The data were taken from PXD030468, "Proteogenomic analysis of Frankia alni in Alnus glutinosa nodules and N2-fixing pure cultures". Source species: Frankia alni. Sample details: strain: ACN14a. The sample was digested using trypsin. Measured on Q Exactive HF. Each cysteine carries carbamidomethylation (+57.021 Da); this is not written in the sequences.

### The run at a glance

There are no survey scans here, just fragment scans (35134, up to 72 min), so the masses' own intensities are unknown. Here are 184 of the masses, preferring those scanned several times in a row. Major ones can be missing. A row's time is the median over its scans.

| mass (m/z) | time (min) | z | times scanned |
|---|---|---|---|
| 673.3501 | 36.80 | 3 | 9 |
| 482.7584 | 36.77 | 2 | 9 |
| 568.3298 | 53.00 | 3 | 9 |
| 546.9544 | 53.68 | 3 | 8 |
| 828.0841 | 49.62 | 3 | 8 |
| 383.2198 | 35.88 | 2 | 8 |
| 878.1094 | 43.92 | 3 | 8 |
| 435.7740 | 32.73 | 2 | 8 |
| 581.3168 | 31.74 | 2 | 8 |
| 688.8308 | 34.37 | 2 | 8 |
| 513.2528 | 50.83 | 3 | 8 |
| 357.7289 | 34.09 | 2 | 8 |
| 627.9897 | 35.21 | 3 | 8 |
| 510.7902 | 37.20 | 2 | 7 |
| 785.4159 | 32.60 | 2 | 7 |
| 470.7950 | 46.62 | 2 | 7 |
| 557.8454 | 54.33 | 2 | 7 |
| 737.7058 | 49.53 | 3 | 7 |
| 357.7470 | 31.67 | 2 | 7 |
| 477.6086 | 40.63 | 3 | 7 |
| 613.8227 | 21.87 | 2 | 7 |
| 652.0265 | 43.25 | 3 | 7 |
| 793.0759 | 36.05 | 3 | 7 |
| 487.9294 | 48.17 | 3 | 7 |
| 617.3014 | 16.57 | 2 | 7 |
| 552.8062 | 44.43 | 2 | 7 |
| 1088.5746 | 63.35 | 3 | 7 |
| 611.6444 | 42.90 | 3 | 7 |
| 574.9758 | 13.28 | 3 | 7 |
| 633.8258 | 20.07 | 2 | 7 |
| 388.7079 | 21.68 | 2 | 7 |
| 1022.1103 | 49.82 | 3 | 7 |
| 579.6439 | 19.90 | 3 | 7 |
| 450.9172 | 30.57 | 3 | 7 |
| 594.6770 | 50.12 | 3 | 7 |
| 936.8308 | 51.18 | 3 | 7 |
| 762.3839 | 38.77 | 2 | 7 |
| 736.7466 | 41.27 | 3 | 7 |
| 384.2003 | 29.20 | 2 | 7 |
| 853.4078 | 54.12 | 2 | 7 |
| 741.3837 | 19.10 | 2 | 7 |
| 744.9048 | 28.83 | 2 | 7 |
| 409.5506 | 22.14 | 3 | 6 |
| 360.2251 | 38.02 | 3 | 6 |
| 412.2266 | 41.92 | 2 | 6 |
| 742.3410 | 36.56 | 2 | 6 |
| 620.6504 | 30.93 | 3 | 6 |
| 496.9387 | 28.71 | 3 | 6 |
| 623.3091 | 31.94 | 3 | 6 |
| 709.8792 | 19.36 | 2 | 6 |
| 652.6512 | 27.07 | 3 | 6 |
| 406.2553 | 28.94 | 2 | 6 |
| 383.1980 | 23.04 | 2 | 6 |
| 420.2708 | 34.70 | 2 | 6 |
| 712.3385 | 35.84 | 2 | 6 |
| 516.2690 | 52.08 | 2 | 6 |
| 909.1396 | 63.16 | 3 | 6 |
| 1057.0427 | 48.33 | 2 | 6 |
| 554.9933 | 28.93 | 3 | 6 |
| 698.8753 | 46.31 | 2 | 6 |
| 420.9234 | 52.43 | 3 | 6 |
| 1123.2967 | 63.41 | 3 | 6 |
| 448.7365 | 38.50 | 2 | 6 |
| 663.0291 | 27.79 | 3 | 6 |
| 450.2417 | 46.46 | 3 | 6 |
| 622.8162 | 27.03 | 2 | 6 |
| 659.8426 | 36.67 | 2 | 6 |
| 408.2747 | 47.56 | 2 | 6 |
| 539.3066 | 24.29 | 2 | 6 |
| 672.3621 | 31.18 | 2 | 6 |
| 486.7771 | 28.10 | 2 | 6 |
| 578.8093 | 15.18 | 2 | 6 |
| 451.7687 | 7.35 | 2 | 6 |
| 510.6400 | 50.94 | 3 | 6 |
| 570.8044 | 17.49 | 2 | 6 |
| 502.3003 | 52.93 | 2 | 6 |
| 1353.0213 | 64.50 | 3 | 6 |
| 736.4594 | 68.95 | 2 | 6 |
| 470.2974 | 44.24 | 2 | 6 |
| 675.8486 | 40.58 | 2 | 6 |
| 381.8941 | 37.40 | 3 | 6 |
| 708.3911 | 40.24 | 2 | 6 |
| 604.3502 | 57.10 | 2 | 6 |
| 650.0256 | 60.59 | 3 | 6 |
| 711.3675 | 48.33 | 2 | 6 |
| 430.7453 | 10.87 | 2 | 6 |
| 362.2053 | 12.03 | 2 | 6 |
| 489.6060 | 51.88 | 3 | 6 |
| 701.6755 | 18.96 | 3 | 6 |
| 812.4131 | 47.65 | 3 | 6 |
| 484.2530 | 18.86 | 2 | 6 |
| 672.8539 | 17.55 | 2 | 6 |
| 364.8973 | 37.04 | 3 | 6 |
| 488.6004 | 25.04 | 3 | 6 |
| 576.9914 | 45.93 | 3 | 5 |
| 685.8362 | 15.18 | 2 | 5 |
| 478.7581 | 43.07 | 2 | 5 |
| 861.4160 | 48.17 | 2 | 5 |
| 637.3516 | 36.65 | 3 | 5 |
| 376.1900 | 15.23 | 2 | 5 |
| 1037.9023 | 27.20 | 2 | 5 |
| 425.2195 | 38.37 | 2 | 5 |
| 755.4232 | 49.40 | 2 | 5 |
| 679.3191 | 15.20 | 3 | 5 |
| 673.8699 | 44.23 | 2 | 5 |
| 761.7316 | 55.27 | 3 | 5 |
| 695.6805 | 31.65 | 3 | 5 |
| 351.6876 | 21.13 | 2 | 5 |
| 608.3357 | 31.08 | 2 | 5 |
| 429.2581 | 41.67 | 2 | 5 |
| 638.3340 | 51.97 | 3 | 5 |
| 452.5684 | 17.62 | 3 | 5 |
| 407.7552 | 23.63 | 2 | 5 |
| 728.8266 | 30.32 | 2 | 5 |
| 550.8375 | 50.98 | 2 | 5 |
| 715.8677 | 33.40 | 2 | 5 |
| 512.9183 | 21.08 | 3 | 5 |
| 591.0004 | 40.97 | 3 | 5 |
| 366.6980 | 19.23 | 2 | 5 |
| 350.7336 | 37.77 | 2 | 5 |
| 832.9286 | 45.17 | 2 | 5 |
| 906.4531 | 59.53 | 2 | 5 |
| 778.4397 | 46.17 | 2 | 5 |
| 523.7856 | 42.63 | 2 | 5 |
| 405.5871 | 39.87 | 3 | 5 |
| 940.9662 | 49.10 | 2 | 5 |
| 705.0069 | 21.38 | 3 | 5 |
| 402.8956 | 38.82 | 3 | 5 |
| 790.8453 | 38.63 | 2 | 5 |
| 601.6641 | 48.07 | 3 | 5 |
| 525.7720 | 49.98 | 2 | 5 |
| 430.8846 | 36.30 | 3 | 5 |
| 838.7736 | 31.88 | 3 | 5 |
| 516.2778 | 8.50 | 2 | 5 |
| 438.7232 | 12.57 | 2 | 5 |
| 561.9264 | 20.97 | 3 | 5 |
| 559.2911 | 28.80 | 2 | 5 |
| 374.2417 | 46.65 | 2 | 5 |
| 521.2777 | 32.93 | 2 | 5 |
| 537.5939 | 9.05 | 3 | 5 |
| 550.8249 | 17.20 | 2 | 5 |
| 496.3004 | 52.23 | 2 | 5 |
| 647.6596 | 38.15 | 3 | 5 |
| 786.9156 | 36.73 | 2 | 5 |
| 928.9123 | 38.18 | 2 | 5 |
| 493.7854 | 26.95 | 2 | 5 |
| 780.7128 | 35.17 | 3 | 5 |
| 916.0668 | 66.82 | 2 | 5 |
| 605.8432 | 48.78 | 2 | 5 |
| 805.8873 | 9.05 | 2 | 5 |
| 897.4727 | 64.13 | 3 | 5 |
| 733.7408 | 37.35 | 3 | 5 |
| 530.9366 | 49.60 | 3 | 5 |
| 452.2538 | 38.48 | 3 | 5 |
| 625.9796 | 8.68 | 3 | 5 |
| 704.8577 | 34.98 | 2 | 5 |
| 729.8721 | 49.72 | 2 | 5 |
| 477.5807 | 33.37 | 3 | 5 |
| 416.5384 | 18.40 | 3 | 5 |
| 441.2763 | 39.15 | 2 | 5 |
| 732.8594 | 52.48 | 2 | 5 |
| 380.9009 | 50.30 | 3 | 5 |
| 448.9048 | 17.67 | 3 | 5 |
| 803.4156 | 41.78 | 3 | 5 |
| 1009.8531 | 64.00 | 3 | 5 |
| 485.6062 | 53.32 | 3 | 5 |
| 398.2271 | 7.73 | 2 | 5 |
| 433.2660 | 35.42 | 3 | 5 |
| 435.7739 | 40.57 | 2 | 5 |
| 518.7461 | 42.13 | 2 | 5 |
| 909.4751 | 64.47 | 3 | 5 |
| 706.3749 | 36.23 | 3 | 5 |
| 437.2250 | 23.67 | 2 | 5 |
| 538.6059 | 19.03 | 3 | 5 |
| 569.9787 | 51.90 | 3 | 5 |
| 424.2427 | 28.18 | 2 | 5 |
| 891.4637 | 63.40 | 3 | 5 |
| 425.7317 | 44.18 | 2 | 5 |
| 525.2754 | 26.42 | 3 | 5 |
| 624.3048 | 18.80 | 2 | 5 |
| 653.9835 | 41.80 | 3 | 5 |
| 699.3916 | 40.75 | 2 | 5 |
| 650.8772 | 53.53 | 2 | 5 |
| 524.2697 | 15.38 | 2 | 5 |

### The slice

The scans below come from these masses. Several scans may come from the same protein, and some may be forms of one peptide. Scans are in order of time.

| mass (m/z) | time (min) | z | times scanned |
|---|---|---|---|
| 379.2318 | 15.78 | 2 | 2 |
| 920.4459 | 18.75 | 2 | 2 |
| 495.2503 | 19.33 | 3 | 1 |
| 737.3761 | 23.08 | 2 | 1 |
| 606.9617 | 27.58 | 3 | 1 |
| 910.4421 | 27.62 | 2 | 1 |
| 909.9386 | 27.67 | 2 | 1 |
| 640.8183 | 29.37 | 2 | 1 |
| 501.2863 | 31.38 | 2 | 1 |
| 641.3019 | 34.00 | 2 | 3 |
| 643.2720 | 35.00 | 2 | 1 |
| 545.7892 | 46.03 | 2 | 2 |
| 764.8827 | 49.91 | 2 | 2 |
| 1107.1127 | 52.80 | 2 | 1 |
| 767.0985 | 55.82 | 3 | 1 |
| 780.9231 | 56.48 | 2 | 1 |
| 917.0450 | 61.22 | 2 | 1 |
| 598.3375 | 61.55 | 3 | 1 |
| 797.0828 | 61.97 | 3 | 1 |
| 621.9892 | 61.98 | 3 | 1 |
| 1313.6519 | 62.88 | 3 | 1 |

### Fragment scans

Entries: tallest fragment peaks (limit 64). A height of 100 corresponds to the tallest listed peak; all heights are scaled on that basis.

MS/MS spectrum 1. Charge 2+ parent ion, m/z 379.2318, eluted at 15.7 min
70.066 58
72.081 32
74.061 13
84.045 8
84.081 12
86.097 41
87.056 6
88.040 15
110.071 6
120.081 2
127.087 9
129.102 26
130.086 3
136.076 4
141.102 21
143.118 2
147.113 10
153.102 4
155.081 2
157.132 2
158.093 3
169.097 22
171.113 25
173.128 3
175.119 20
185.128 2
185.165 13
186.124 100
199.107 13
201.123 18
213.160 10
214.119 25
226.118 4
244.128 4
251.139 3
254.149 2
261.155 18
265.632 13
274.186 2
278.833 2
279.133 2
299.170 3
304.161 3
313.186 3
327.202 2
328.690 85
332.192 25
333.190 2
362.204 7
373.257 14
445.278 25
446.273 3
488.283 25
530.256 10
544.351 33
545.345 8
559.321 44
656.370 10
What it could be: {"NVVLANK": "95%"}
Protein: Chaperonin GroEL 3 (groEL3, Q0RBS5)
Peak labels: 186.12 a2, 86.10 immonium L/I, 544.35 y5, 72.08 immonium V, 129.10 y1-H2O, 214.12 b2, 332.19 y3, 445.28 y4, 261.16 y2, 84.08 immonium K-NH3, 147.11 y1, 87.06 a1, 244.13 y2-NH3, 313.19 b3, 130.09 y1-NH3, 299.17 internal-LAN

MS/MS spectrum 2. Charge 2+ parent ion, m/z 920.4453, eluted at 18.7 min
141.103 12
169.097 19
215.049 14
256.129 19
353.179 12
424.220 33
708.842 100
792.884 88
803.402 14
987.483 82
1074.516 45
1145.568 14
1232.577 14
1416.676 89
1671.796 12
What it could be: {"APSPAPSSASPSPSSSGAAAR": "90%"}
Protein: PemK-like protein (FRAAL0833, Q0RSG1)
Peak labels: 708.84 y16 2+, 1416.68 y16, 792.88 y18 2+, 987.48 y11, 1074.52 y12, 424.22 b5, 169.10 b2, 256.13 b3, 1145.57 y13, 1232.58 y14, 803.40 y9, 1671.80 y19, 141.10 a2, 353.18 b4

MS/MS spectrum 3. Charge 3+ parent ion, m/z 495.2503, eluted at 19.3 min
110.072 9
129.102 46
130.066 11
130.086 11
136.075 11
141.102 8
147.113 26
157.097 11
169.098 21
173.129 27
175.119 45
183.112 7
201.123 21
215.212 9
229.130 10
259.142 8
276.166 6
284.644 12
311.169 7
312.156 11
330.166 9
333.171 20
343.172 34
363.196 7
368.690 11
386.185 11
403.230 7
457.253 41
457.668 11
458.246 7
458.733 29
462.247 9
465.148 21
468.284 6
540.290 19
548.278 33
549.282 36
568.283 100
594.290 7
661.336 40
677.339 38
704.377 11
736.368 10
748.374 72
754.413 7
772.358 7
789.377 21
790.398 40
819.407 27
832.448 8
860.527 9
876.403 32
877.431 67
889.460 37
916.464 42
What it could be: {"ARDPQPAAQSWTR": "99%"}
Protein: NifX protein (nifX, Q0RAV9)
Peak labels: 568.28 b5, 748.37 y6, 175.12 y1, 916.46 y8, 677.34 y5, 549.28 y4, 343.17 b3, 458.73 y8 2+, 819.41 y7, 169.10 internal-PA, 333.17 b6 2+, 540.29 a5, 284.64 b5 2+, 368.69 b7 2+, 736.37 b7, 330.17 y5-H2O 2+, 462.25 y3, 259.14 y2-NH3, 141.10 internal-PA-CO, 276.17 y2

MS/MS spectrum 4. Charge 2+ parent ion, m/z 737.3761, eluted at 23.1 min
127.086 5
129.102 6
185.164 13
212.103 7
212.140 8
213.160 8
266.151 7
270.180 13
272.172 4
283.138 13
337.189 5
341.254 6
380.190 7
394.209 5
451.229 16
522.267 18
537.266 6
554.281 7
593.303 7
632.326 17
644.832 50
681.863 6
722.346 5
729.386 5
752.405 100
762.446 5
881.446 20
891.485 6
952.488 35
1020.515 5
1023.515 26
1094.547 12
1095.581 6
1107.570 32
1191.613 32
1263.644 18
What it could be: {"AGGPPAAAEPPSAGAPR": "99%"}
Protein: Transcription termination/antitermination protein NusA (nusA, Q0RDS2)
Peak labels: 752.41 y8, 644.83 y14 2+, 952.49 y10, 1191.61 y13, 1023.52 y11, 881.45 y9, 522.27 b7, 451.23 b6, 283.14 b4, 1094.55 y12, 593.30 b8, 380.19 b5, 266.15 internal-PPA, 212.10 internal-GGP, 537.27 internal-PPAAAE, 722.35 b9, 337.19 internal-PPAA, 272.17 y2

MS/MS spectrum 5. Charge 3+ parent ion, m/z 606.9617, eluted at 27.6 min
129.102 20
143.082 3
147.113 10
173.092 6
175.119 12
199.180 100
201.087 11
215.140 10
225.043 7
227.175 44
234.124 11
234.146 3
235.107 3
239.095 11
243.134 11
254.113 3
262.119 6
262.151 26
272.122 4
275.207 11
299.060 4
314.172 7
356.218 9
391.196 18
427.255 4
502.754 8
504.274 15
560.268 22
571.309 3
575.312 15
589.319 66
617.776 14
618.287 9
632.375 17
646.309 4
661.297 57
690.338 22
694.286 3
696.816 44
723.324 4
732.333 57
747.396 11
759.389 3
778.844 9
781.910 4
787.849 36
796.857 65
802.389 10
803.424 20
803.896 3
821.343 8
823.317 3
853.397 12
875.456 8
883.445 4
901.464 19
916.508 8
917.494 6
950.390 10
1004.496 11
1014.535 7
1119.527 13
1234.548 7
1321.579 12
What it could be: {"LLEAASDDEQDKIESR": "99%"}
Protein: NifX protein (nifX, Q0RAV9)
Peak labels: 199.18 a2, 796.86 y14 2+, 661.30 y11 2+, 732.33 y13 2+, 696.82 y12 2+, 227.18 b2, 787.85 y14-H2O 2+, 262.15 y2, 560.27 y9 2+, 391.20 y3, 632.38 y5, 504.27 y4, 617.78 y10 2+, 1119.53 y9, 175.12 y1, 853.40 y15 2+, 1321.58 y11, 201.09 internal-EA, 747.40 y6, 243.13 internal-LE, 1004.50 y8, 215.14 internal-LE-CO, 356.22 b3, 875.46 y7, 502.75 y8 2+, 1234.55 y10, 314.17 internal-LEA, 173.09 internal-EA-CO, 272.12 internal-EAA, 427.26 b4, 723.32 y13-H2O 2+, 254.11 internal-EAA-H2O, 143.08 internal-AA

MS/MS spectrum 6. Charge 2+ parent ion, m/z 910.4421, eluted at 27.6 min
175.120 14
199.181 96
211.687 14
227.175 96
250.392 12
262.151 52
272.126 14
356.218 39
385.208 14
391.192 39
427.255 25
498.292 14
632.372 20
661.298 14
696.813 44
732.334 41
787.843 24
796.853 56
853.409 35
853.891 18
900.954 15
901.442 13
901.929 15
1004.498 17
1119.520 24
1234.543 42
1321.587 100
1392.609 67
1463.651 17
What it could be: {"LLEAASDDEQDKIESR selected as M+1": "99%"}
Protein: NifX protein (nifX, Q0RAV9)
Peak labels: 1321.59 y11, 227.18 b2, 199.18 a2, 1392.61 y12, 796.85 y14 2+, 262.15 y2, 696.81 y12 2+, 1234.54 y10, 732.33 y13 2+, 391.19 y3, 356.22 b3, 427.26 b4, 1119.52 y9, 787.84 y14-H2O 2+, 632.37 y5, 1463.65 y13, 1004.50 y8, 661.30 y11 2+, 385.21 internal-LEAA, 498.29 b5, 175.12 y1, 272.13 internal-EAA

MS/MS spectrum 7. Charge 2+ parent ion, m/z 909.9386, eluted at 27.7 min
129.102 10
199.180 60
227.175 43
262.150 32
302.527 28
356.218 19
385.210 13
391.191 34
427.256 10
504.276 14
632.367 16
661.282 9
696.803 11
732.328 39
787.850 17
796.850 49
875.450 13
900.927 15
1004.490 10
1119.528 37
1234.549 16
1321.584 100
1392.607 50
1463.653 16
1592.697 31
The same neutral mass as scan 5, at another charge and at about the same time. The peaks in common include scan 5's y7, y8, y9, y10, y11, y12 2+, y13 2+ and y14 2+.
What it could be: {"LLEAASDDEQDKIESR": "99%"}
Protein: NifX protein (nifX, Q0RAV9)
Peak labels: 1321.58 y11, 199.18 a2, 1392.61 y12, 796.85 y14 2+, 227.18 b2, 732.33 y13 2+, 1119.53 y9, 391.19 y3, 262.15 y2, 1592.70 y14, 356.22 b3, 787.85 y14-H2O 2+, 632.37 y5, 1234.55 y10, 1463.65 y13, 900.93 precursor-H2O 2+, 504.28 y4, 875.45 y7, 696.80 y12 2+, 1004.49 y8, 427.26 b4

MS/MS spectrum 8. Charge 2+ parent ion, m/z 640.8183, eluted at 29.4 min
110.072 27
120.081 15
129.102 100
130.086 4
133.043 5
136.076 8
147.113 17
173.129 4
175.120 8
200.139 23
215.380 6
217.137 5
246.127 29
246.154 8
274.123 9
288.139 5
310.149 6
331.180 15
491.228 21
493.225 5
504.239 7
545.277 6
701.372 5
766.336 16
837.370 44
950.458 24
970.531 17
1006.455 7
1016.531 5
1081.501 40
What it could be: {"AKMIAFDEEAR": "99%"}
Protein: Chaperonin GroEL 3 (groEL3, Q0RBS5) (or a close relative)
Peak labels: 837.37 y7, 1081.50 y9, 950.46 y8, 200.14 b2, 766.34 y6, 331.18 b3, 120.08 immonium F, 175.12 y1, 246.15 y2, 504.24 y4

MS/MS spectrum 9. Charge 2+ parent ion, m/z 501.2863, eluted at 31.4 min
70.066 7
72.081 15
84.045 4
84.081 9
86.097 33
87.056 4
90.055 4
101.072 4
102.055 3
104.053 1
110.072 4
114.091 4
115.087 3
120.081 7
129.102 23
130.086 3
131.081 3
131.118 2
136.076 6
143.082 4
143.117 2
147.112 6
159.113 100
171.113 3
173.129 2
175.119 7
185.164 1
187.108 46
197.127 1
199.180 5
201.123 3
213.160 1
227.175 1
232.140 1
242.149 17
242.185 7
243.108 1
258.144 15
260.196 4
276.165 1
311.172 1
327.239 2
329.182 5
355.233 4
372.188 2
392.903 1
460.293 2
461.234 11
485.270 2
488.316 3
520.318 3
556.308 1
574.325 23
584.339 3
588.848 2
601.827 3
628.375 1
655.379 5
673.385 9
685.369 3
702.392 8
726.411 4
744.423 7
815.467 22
What it could be: {"SVAAVLKGDAA": "85%", "none of these": "15%"}
Protein: NifX protein (nifX, Q0RAV9)
Peak labels: 159.11 a2, 187.11 b2, 86.10 immonium L/I, 574.33 y6, 815.47 y9, 242.15 internal-VAA, 72.08 immonium V, 258.14 b3, 461.23 y5, 84.08 immonium K-NH3, 673.39 y7, 242.19 internal-LK, 744.42 y8, 329.18 b4, 655.38 y7-H2O, 143.08 y2-H2O, 726.41 y8-H2O, 355.23 internal-AAVL, 90.06 y1, 171.11 internal-VA, 372.19 internal-KGDA, 143.12 internal-VA-CO, 311.17 b4-H2O, 556.31 y6-H2O, 213.16 internal-VL, 185.16 internal-VL-CO

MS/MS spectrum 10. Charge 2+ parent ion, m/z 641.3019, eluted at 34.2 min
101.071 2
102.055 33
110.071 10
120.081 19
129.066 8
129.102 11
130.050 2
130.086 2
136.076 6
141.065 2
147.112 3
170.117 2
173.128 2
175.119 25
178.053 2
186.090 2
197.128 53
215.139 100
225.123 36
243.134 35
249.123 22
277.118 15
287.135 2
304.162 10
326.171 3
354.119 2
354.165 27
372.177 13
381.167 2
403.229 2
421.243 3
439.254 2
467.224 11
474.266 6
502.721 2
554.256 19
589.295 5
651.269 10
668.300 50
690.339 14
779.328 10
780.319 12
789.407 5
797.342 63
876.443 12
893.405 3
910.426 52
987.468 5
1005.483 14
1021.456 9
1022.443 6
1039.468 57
What it could be: {"EIELENSYER": "99%"}
Protein: Chaperonin GroEL 3 (groEL3, Q0RBS5)
Peak labels: 215.14 a2, 797.34 y6, 1039.47 y8, 910.43 y7, 668.30 y5, 225.12 b2-H2O, 243.13 b2, 102.06 a1, 354.17 b3-H2O, 175.12 y1, 554.26 y4, 372.18 b3, 780.32 y6-NH3, 467.22 y3, 779.33 y6-H2O, 304.16 y2, 651.27 y5-NH3, 1021.46 y8-H2O, 1022.44 y8-NH3, 136.08 immonium Y, 893.41 y7-NH3, 287.14 y2-NH3

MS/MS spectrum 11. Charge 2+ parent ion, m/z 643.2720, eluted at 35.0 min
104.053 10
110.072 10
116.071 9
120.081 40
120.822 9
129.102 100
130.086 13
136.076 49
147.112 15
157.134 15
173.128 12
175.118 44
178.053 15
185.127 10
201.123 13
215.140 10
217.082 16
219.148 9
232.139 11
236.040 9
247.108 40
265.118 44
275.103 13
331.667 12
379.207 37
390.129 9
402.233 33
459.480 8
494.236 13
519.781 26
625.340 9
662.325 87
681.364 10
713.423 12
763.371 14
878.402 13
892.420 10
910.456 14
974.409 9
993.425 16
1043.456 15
What it could be: {"EYDDTPADFGR": "99%"}
Protein: Transcription termination/antitermination protein NusA (nusA, Q0RDS2)
Peak labels: 662.33 y6, 136.08 immonium Y, 265.12 a2, 175.12 y1, 120.08 immonium F, 379.21 y3, 993.43 y9, 217.08 internal-DT, 763.37 y7, 878.40 y8, 275.10 b2-H2O, 494.24 y4, 331.67 y6 2+, 232.14 y2, 390.13 b3-H2O

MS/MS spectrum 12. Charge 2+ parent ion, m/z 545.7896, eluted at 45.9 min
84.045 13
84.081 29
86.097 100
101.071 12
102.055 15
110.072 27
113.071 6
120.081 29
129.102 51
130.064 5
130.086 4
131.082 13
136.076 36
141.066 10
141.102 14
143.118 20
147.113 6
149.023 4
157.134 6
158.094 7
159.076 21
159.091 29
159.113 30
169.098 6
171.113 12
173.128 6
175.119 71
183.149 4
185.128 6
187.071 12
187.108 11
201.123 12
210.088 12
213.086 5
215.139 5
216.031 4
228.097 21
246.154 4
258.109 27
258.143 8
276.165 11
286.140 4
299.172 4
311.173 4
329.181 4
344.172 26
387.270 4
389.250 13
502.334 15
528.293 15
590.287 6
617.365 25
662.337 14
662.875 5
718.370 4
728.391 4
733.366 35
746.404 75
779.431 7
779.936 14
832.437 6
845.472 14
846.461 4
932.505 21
What it could be: {"GTSVEDLLTR": "99%"}
Protein: NifX protein (nifX, Q0RAV9)
Peak labels: 86.10 immonium L/I, 746.40 y6, 175.12 y1, 159.11 internal-SV-CO, 617.37 y5, 228.10 b3-H2O, 932.51 y8, 159.08 b2, 102.06 immonium E, 502.33 y4, 845.47 y7, 389.25 y3, 131.08 a2, 84.05 immonium E-H2O, 187.11 internal-SV, 276.17 y2, 141.07 b2-H2O, 158.09 y1-NH3, 169.10 internal-SV-H2O, 215.14 internal-LT, 728.39 y6-H2O

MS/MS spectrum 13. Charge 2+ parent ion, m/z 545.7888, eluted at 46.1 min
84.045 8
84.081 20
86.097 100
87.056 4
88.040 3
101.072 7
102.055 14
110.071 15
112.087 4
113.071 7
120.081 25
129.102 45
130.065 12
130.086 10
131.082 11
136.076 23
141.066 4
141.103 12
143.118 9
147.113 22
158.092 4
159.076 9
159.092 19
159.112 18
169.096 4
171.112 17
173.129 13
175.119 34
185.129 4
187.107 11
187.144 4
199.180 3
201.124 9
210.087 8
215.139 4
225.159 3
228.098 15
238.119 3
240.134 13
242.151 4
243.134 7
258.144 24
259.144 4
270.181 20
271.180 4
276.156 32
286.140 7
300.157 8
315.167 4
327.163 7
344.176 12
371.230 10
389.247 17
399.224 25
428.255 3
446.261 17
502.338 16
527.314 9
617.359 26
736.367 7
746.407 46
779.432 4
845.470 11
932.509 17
Same precursor as scan 12 and at about the same time. Shared peaks include that scan's b2, y1, y3, y4, y5, y6, y7 and y8.
What it could be: {"GTSVEDLLTR": "99%"}
Protein: NifX protein (nifX, Q0RAV9)
Peak labels: 86.10 immonium L/I, 746.41 y6, 175.12 y1, 617.36 y5, 389.25 y3, 932.51 y8, 502.34 y4, 228.10 b3-H2O, 102.06 immonium E, 845.47 y7, 131.08 a2, 159.08 b2, 84.05 immonium E-H2O, 327.16 b4-H2O, 259.14 y2-NH3, 112.09 immonium R-NH3, 158.09 y1-NH3, 141.07 b2-H2O, 88.04 immonium D

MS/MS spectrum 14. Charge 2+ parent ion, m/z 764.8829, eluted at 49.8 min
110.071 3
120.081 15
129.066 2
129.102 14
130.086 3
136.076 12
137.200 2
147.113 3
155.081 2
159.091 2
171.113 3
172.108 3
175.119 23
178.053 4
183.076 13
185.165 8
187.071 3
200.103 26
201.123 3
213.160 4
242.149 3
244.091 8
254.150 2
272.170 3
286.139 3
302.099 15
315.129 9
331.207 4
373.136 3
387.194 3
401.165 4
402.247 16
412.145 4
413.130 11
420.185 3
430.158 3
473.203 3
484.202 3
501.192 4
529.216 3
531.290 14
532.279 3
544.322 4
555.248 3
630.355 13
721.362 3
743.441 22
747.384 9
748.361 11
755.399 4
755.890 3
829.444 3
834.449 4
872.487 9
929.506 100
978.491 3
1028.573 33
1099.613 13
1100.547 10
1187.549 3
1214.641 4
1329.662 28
What it could be: {"AQDDAVGELVEAGVR": "99%"}
Protein: Uncharacterized protein (FRAAL5860, Q0RDH7)
Peak labels: 929.51 y9, 1028.57 y10, 1329.66 y13, 200.10 b2, 175.12 y1, 743.44 y7, 402.25 y4, 302.10 internal-DDA, 531.29 y5, 630.36 y6, 183.08 b2-NH3, 1099.61 y11, 413.13 b4-NH3, 315.13 b3, 872.49 y8, 185.17 internal-LV-CO, 244.09 internal-QD, 213.16 internal-LV, 1214.64 y12, 331.21 y3, 412.15 b4-H2O, 501.19 b5, 401.17 internal-DDAV, 430.16 b4, 187.07 internal-DA, 473.20 a5, 172.11 a2, 171.11 internal-AV, 286.14 internal-DAV, 129.07 internal-AG

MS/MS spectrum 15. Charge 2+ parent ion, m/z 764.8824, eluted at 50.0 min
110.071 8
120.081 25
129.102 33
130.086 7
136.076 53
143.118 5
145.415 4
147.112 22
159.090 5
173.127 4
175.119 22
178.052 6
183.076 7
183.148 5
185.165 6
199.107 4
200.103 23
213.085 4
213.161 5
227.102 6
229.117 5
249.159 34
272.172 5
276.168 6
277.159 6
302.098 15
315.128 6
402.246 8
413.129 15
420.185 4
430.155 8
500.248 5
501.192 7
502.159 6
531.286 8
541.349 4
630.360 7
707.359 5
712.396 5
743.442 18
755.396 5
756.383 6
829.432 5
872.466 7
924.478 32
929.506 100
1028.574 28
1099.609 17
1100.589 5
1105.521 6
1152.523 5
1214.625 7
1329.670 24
Same precursor as scan 14 and at about the same time. Recurring here: that scan's y5, y6, y7, y9, y10, y11, y12 and y13.
What it could be: {"AQDDAVGELVEAGVR": "99%"}
Protein: Uncharacterized protein (FRAAL5860, Q0RDH7)
Peak labels: 929.51 y9, 1028.57 y10, 1329.67 y13, 200.10 b2, 175.12 y1, 743.44 y7, 1099.61 y11, 302.10 internal-DDA, 413.13 b4-NH3, 430.16 b4, 531.29 y5, 402.25 y4, 183.08 b2-NH3, 501.19 b5, 630.36 y6, 1214.63 y12, 185.17 internal-LV-CO, 315.13 b3, 213.16 internal-LV, 229.12 internal-VE

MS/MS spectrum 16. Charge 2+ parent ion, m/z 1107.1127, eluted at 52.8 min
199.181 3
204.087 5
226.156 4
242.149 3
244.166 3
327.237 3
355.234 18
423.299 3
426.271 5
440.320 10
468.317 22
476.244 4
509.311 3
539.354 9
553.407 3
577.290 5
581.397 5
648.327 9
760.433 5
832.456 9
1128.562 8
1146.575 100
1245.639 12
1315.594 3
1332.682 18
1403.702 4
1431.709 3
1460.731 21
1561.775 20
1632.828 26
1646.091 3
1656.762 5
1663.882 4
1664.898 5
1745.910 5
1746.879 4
What it could be: {"LIAGLIATGASVPTGGSVATGGGSAK": "90%"}
Protein: Uncharacterized protein (FRAAL5860, Q0RDH7)
Peak labels: 1146.58 y14, 1632.83 y20, 468.32 b5, 1460.73 y18, 1561.78 y19, 355.23 b4, 1332.68 y16, 1245.64 y15, 440.32 a5, 648.33 y8, 1128.56 y14-H2O, 1745.91 y21, 577.29 y7, 581.40 b6, 1403.70 y17, 476.24 y6, 327.24 a4, 242.15 internal-IAG, 553.41 a6, 199.18 a2

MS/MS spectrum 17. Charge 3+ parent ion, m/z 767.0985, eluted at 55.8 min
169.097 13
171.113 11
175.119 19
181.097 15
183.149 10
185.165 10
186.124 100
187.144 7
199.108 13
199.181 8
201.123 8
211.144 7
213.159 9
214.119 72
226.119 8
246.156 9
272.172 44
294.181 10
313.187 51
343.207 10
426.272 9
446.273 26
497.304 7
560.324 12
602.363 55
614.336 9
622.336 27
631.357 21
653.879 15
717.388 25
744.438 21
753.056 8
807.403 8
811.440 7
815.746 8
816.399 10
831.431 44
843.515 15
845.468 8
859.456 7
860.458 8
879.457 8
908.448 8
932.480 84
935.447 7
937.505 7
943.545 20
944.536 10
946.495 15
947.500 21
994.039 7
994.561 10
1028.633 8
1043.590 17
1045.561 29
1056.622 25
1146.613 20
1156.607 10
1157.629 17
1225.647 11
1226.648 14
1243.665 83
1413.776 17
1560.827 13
What it could be: {"NVVLANKFGLPTITNDGVSIAR": "99%"}
Protein: Chaperonin GroEL 3 (groEL3, Q0RBS5)
Peak labels: 186.12 a2, 932.48 y9, 1243.67 y12, 214.12 b2, 602.36 y6, 313.19 b3, 831.43 y8, 1045.56 y10, 622.34 y12 2+, 446.27 y4, 1056.62 b10, 717.39 y7, 1146.61 y11, 943.55 b9, 175.12 y1, 1043.59 y20 2+, 1413.78 y14, 181.10 internal-PT-H2O, 1226.65 y12-NH3, 199.11 internal-PT, 1560.83 y15, 171.11 internal-GL, 1225.65 y12-H2O, 185.17 internal-VL-CO, 183.15 internal-LP-CO, 246.16 y2, 426.27 b4, 213.16 internal-VL, 201.12 internal-SI, 937.51 y18 2+, 211.14 internal-LP, 497.30 b5

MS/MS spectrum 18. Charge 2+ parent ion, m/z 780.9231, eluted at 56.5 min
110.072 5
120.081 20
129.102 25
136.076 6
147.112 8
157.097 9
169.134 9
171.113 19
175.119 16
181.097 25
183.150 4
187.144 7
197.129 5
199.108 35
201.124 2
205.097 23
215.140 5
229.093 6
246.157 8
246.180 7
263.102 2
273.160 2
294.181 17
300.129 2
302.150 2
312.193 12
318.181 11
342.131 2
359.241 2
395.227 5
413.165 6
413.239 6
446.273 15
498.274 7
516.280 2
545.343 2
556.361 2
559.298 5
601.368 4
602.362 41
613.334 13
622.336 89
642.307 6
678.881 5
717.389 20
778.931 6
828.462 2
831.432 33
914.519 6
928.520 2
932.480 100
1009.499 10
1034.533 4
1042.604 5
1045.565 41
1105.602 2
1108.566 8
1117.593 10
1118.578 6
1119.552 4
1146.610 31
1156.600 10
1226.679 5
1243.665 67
Compared with scan 17, the neutral mass is about 738.44 Da lighter. Shared peaks include scan 17's y6, y7, y8, y9, y10, y11, y12 and y12 2+. Shifted by that mass: scan 17's b9 to 205.10 (b2 here), b10 to 318.18 (b3 here).
What it could be: {"FGLPTITNDGVSIAR": "99%"}
Protein: Chaperonin GroEL 3 (groEL3, Q0RBS5)
Peak labels: 932.48 y9, 622.34 y12 2+, 1243.67 y12, 1045.57 y10, 602.36 y6, 199.11 internal-PT, 831.43 y8, 1146.61 y11, 129.10 internal-GV-CO, 181.10 internal-PT-H2O, 205.10 b2, 120.08 immonium F, 717.39 y7, 171.11 internal-GL, 294.18 internal-LPT-H2O, 175.12 y1, 446.27 y4, 613.33 y12-H2O 2+, 312.19 internal-LPT, 318.18 b3, 157.10 internal-GV, 246.16 y2, 498.27 b5-H2O, 187.14 internal-TI-CO, 642.31 internal-PTITND, 413.24 internal-PTIT, 215.14 internal-TI, 197.13 internal-TI-H2O, 678.88 y13 2+, 516.28 b5, 201.12 internal-SI, 359.24 y3, 545.34 y5

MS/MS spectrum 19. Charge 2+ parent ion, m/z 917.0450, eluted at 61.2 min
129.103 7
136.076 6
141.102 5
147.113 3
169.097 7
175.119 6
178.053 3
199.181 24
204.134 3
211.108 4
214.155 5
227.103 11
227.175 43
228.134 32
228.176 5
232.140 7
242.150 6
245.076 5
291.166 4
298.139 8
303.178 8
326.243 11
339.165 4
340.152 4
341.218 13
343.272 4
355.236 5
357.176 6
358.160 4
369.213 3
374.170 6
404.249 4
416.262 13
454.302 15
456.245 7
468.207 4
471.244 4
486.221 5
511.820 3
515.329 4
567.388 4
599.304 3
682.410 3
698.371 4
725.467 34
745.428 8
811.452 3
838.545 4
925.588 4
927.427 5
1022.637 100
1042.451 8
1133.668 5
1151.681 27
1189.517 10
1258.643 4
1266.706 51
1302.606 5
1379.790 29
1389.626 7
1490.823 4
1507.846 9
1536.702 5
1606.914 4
What it could be: {"LIVQLDEPSLPLVLAGR": "99%"}
Protein: Uncharacterized protein (FRAAL5860, Q0RDH7)
Peak labels: 1022.64 y10, 1266.71 y12, 227.18 b2, 725.47 y7, 228.13 internal-VQ, 1379.79 y13, 1151.68 y11, 199.18 a2, 454.30 b4, 341.22 internal-IVQ, 416.26 y4, 227.10 internal-EP, 326.24 b3, 1507.85 y14, 745.43 y14-H2O 2+, 303.18 y3, 456.25 internal-VQLD, 232.14 y2, 242.15 internal-QL, 357.18 internal-QLD, 175.12 y1, 486.22 internal-QLDE, 245.08 internal-DE, 214.16 internal-QL-CO, 1133.67 y11-H2O, 358.16 internal-LDE, 925.59 y9, 1490.82 y14-NH3, 515.33 y5, 567.39 b5, 1606.91 y15, 340.15 internal-LDE-H2O, 838.55 y8, 811.45 b7, 682.41 b6, 511.82 y10 2+

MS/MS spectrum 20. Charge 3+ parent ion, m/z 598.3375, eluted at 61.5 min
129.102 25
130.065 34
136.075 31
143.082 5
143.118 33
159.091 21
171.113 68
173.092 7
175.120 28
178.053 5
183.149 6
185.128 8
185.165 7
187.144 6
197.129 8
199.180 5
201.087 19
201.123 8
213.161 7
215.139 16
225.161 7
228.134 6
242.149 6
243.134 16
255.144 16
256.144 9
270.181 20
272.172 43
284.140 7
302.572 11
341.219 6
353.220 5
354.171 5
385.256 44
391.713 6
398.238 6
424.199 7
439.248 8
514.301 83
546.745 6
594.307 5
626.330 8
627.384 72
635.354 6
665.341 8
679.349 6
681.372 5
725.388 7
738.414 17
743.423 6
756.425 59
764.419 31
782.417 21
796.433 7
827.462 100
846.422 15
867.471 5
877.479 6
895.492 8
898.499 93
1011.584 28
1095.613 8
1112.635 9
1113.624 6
What it could be: {"VAVAGPWTLAAEIELPR": "99%"}
Protein: Uncharacterized protein (FRAAL5860, Q0RDH7)
Peak labels: 827.46 y7, 898.50 y8, 514.30 y4, 627.38 y5, 171.11 b2, 756.43 y6, 385.26 y3, 272.17 y2, 143.12 a2, 1011.58 y9, 175.12 y1, 782.42 b8, 159.09 immonium W, 270.18 b3, 201.09 internal-AE, 738.41 y6-H2O, 215.14 internal-TL, 255.14 y2-NH3, 243.13 internal-EI, 256.14 internal-PW-CO, 1112.64 y10, 185.13 internal-LA, 197.13 internal-TL-H2O, 1095.61 y10-NH3, 284.14 internal-PW, 173.09 internal-AE-CO, 242.15 internal-AVA, 228.13 internal-VAG, 398.24 b5, 341.22 b4, 187.14 internal-TL-CO, 681.37 b7, 143.08 internal-AA

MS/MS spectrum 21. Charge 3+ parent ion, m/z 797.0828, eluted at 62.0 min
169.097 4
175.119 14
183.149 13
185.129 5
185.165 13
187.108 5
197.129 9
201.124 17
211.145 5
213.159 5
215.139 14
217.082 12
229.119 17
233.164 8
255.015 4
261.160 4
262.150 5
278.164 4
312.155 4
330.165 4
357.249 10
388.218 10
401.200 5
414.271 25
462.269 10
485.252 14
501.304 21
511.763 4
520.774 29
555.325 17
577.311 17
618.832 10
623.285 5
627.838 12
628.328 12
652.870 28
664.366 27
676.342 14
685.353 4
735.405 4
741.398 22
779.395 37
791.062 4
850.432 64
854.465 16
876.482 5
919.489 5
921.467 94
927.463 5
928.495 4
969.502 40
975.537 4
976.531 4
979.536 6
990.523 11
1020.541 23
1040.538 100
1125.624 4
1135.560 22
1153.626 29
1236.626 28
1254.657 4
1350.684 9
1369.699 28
What it could be: {"DLLRQDLDALTDVAADYSGPLK": "99%"}
Protein: Uncharacterized protein (FRAAL5860, Q0RDH7)
Peak labels: 1040.54 b9, 921.47 y9, 850.43 y8, 969.50 b8, 779.40 y7, 1153.63 b10, 520.77 b9 2+, 1369.70 b12, 1236.63 y12, 664.37 y6, 414.27 y4, 1020.54 y10, 1135.56 y11, 741.40 b6, 501.30 y5, 577.31 b10 2+, 229.12 b2, 201.12 a2, 854.47 b7, 215.14 internal-LT, 485.25 b8 2+, 676.34 b12-H2O 2+, 183.15 internal-PL-CO, 627.84 b11 2+, 217.08 internal-TD, 618.83 b11-H2O 2+, 357.25 y3, 197.13 internal-LT-H2O, 185.13 internal-AL, 211.15 internal-PL, 312.16 internal-LTD-H2O, 511.76 b9-H2O 2+, 1254.66 b11, 330.17 internal-LTD, 1125.62 a10, 685.35 b12 2+

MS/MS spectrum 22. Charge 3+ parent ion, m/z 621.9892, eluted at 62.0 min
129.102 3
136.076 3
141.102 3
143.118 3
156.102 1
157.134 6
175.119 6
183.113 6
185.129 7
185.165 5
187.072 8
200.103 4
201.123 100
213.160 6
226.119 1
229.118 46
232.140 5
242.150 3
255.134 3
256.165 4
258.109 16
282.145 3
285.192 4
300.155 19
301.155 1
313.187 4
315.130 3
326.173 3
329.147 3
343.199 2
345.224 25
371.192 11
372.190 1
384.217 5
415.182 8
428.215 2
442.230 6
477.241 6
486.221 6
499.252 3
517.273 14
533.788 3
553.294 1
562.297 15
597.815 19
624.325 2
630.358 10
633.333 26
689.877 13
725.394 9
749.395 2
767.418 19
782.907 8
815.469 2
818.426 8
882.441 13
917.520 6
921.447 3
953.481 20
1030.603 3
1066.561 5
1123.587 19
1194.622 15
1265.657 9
What it could be: {"DLADALAAGLADHLGDIGR": "99%"}
Protein: Uncharacterized protein (FRAAL5860, Q0RDH7)
Peak labels: 201.12 a2, 229.12 b2, 633.33 y13 2+, 345.22 y3, 953.48 y9, 597.82 y12 2+, 1123.59 y11, 767.42 y7, 300.16 b3, 258.11 internal-ADA, 562.30 y11 2+, 1194.62 y12, 517.27 y5, 882.44 y8, 689.88 y14 2+, 371.19 internal-LADA, 630.36 y6, 1265.66 y13, 725.39 y15 2+, 818.43 y17 2+, 782.91 y16 2+, 415.18 b4, 187.07 internal-AD, 185.13 internal-LA, 486.22 b5, 175.12 y1, 477.24 y9 2+, 157.13 internal-LA-CO, 232.14 y2, 1066.56 y10, 313.19 internal-LAAG, 256.17 internal-ALA, 200.10 internal-AAG, 242.15 internal-AGL, 533.79 y10 2+, 282.15 b3-H2O, 624.33 y13-H2O 2+, 553.29 y11-H2O 2+

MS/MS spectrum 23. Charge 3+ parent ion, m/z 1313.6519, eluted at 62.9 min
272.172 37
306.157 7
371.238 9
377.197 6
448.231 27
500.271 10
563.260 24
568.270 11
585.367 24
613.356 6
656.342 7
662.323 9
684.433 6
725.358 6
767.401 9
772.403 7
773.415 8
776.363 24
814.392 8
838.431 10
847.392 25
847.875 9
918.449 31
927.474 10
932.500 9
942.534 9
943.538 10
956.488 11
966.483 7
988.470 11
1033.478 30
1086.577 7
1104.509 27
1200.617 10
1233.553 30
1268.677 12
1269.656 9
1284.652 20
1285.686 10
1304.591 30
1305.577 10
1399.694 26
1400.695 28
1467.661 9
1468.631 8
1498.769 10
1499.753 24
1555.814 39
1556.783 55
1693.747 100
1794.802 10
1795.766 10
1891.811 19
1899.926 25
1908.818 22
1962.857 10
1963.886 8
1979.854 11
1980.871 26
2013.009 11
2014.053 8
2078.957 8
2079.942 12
What it could be: {"SALQNAASIAGLFLTTEAVVANTPEYAEADAANVDAAMR selected as M+2": "95%"}
Protein: Chaperonin GroEL 3 (groEL3, Q0RBS5)
Peak labels: 1693.75 y16, 918.45 y9, 1033.48 y10, 1304.59 y13, 1233.55 y12, 1104.51 y11, 448.23 y4, 1980.87 y19 isotope, 847.39 y8, 563.26 y5, 776.36 y7, 1908.82 y18, 1891.81 y18-NH3, 1979.85 y19, 568.27 b6-NH3, 1962.86 y19-NH3, 1794.80 y17, 838.43 b9-H2O, 927.47 b10, 662.32 y6, 1467.66 y14, 2078.96 y20, 966.48 b11-H2O, 656.34 b7, 306.16 y2, 377.20 y3, 725.36 b8-H2O

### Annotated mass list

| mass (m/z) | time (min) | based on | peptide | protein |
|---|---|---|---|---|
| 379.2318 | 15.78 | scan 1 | NVVLANK | groEL3 |
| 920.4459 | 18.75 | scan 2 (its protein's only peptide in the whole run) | APSPAPSSASPSPSSSGAAAR | PemK-like protein (Q0RSG1) (rests on one peptide) |
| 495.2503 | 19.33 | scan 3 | ARDPQPAAQSWTR | nifX |
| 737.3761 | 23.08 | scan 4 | AGGPPAAAEPPSAGAPR | nusA |
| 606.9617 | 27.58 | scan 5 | LLEAASDDEQDKIESR | nifX |
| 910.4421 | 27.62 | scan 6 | LLEAASDDEQDKIESR selected as M+1 | nifX |
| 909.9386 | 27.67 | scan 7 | LLEAASDDEQDKIESR | nifX |
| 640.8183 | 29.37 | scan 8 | AKMIAFDEEAR | groEL3 (or a close relative) |
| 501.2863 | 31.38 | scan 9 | SVAAVLKGDAA | nifX |
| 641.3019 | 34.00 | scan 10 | EIELENSYER | groEL3 |
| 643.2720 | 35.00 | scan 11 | EYDDTPADFGR | nusA |
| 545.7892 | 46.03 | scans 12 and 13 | GTSVEDLLTR | nifX |
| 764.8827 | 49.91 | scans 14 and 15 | AQDDAVGELVEAGVR | Uncharacterized protein (Q0RDH7) |
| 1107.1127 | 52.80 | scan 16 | LIAGLIATGASVPTGGSVATGGGSAK | Uncharacterized protein (Q0RDH7) |
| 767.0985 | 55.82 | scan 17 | NVVLANKFGLPTITNDGVSIAR | groEL3 |
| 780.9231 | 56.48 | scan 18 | FGLPTITNDGVSIAR | groEL3 |
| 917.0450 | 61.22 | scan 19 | LIVQLDEPSLPLVLAGR | Uncharacterized protein (Q0RDH7) |
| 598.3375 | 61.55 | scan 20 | VAVAGPWTLAAEIELPR | Uncharacterized protein (Q0RDH7) |
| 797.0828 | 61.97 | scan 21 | DLLRQDLDALTDVAADYSGPLK | Uncharacterized protein (Q0RDH7) |
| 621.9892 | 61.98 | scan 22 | DLADALAAGLADHLGDIGR | Uncharacterized protein (Q0RDH7) |
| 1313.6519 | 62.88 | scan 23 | SALQNAASIAGLFLTTEAVVANTPEYAEADAANVDAAMR selected as M+2 | groEL3 |

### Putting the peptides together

- Scans 1, 8, 10, 17, 18 and 23: 6 peptides of Chaperonin GroEL 3 (groEL3, Q0RBS5). These scans cover residues 2-12, 36-67 and 500-538 of its 542 residues. 1 of the peptides could also come from a close relative.
- Scans 3, 5, 6, 7, 9, 12 and 13: 4 peptides of NifX protein (nifX, Q0RAV9). These scans cover residues 28-43, 79-88 and 107-130 of its 130 residues.
- Scans 4 and 11: 2 peptides of Transcription termination/antitermination protein NusA (nusA, Q0RDS2). These scans cover residues 70-80 and 326-342 of its 365 residues.
- Scans 14, 15, 16, 19, 20, 21 and 22: 6 peptides of Uncharacterized protein (FRAAL5860, Q0RDH7). These scans cover residues 91-129, 142-160, 167-183 and 253-293 of its 357 residues.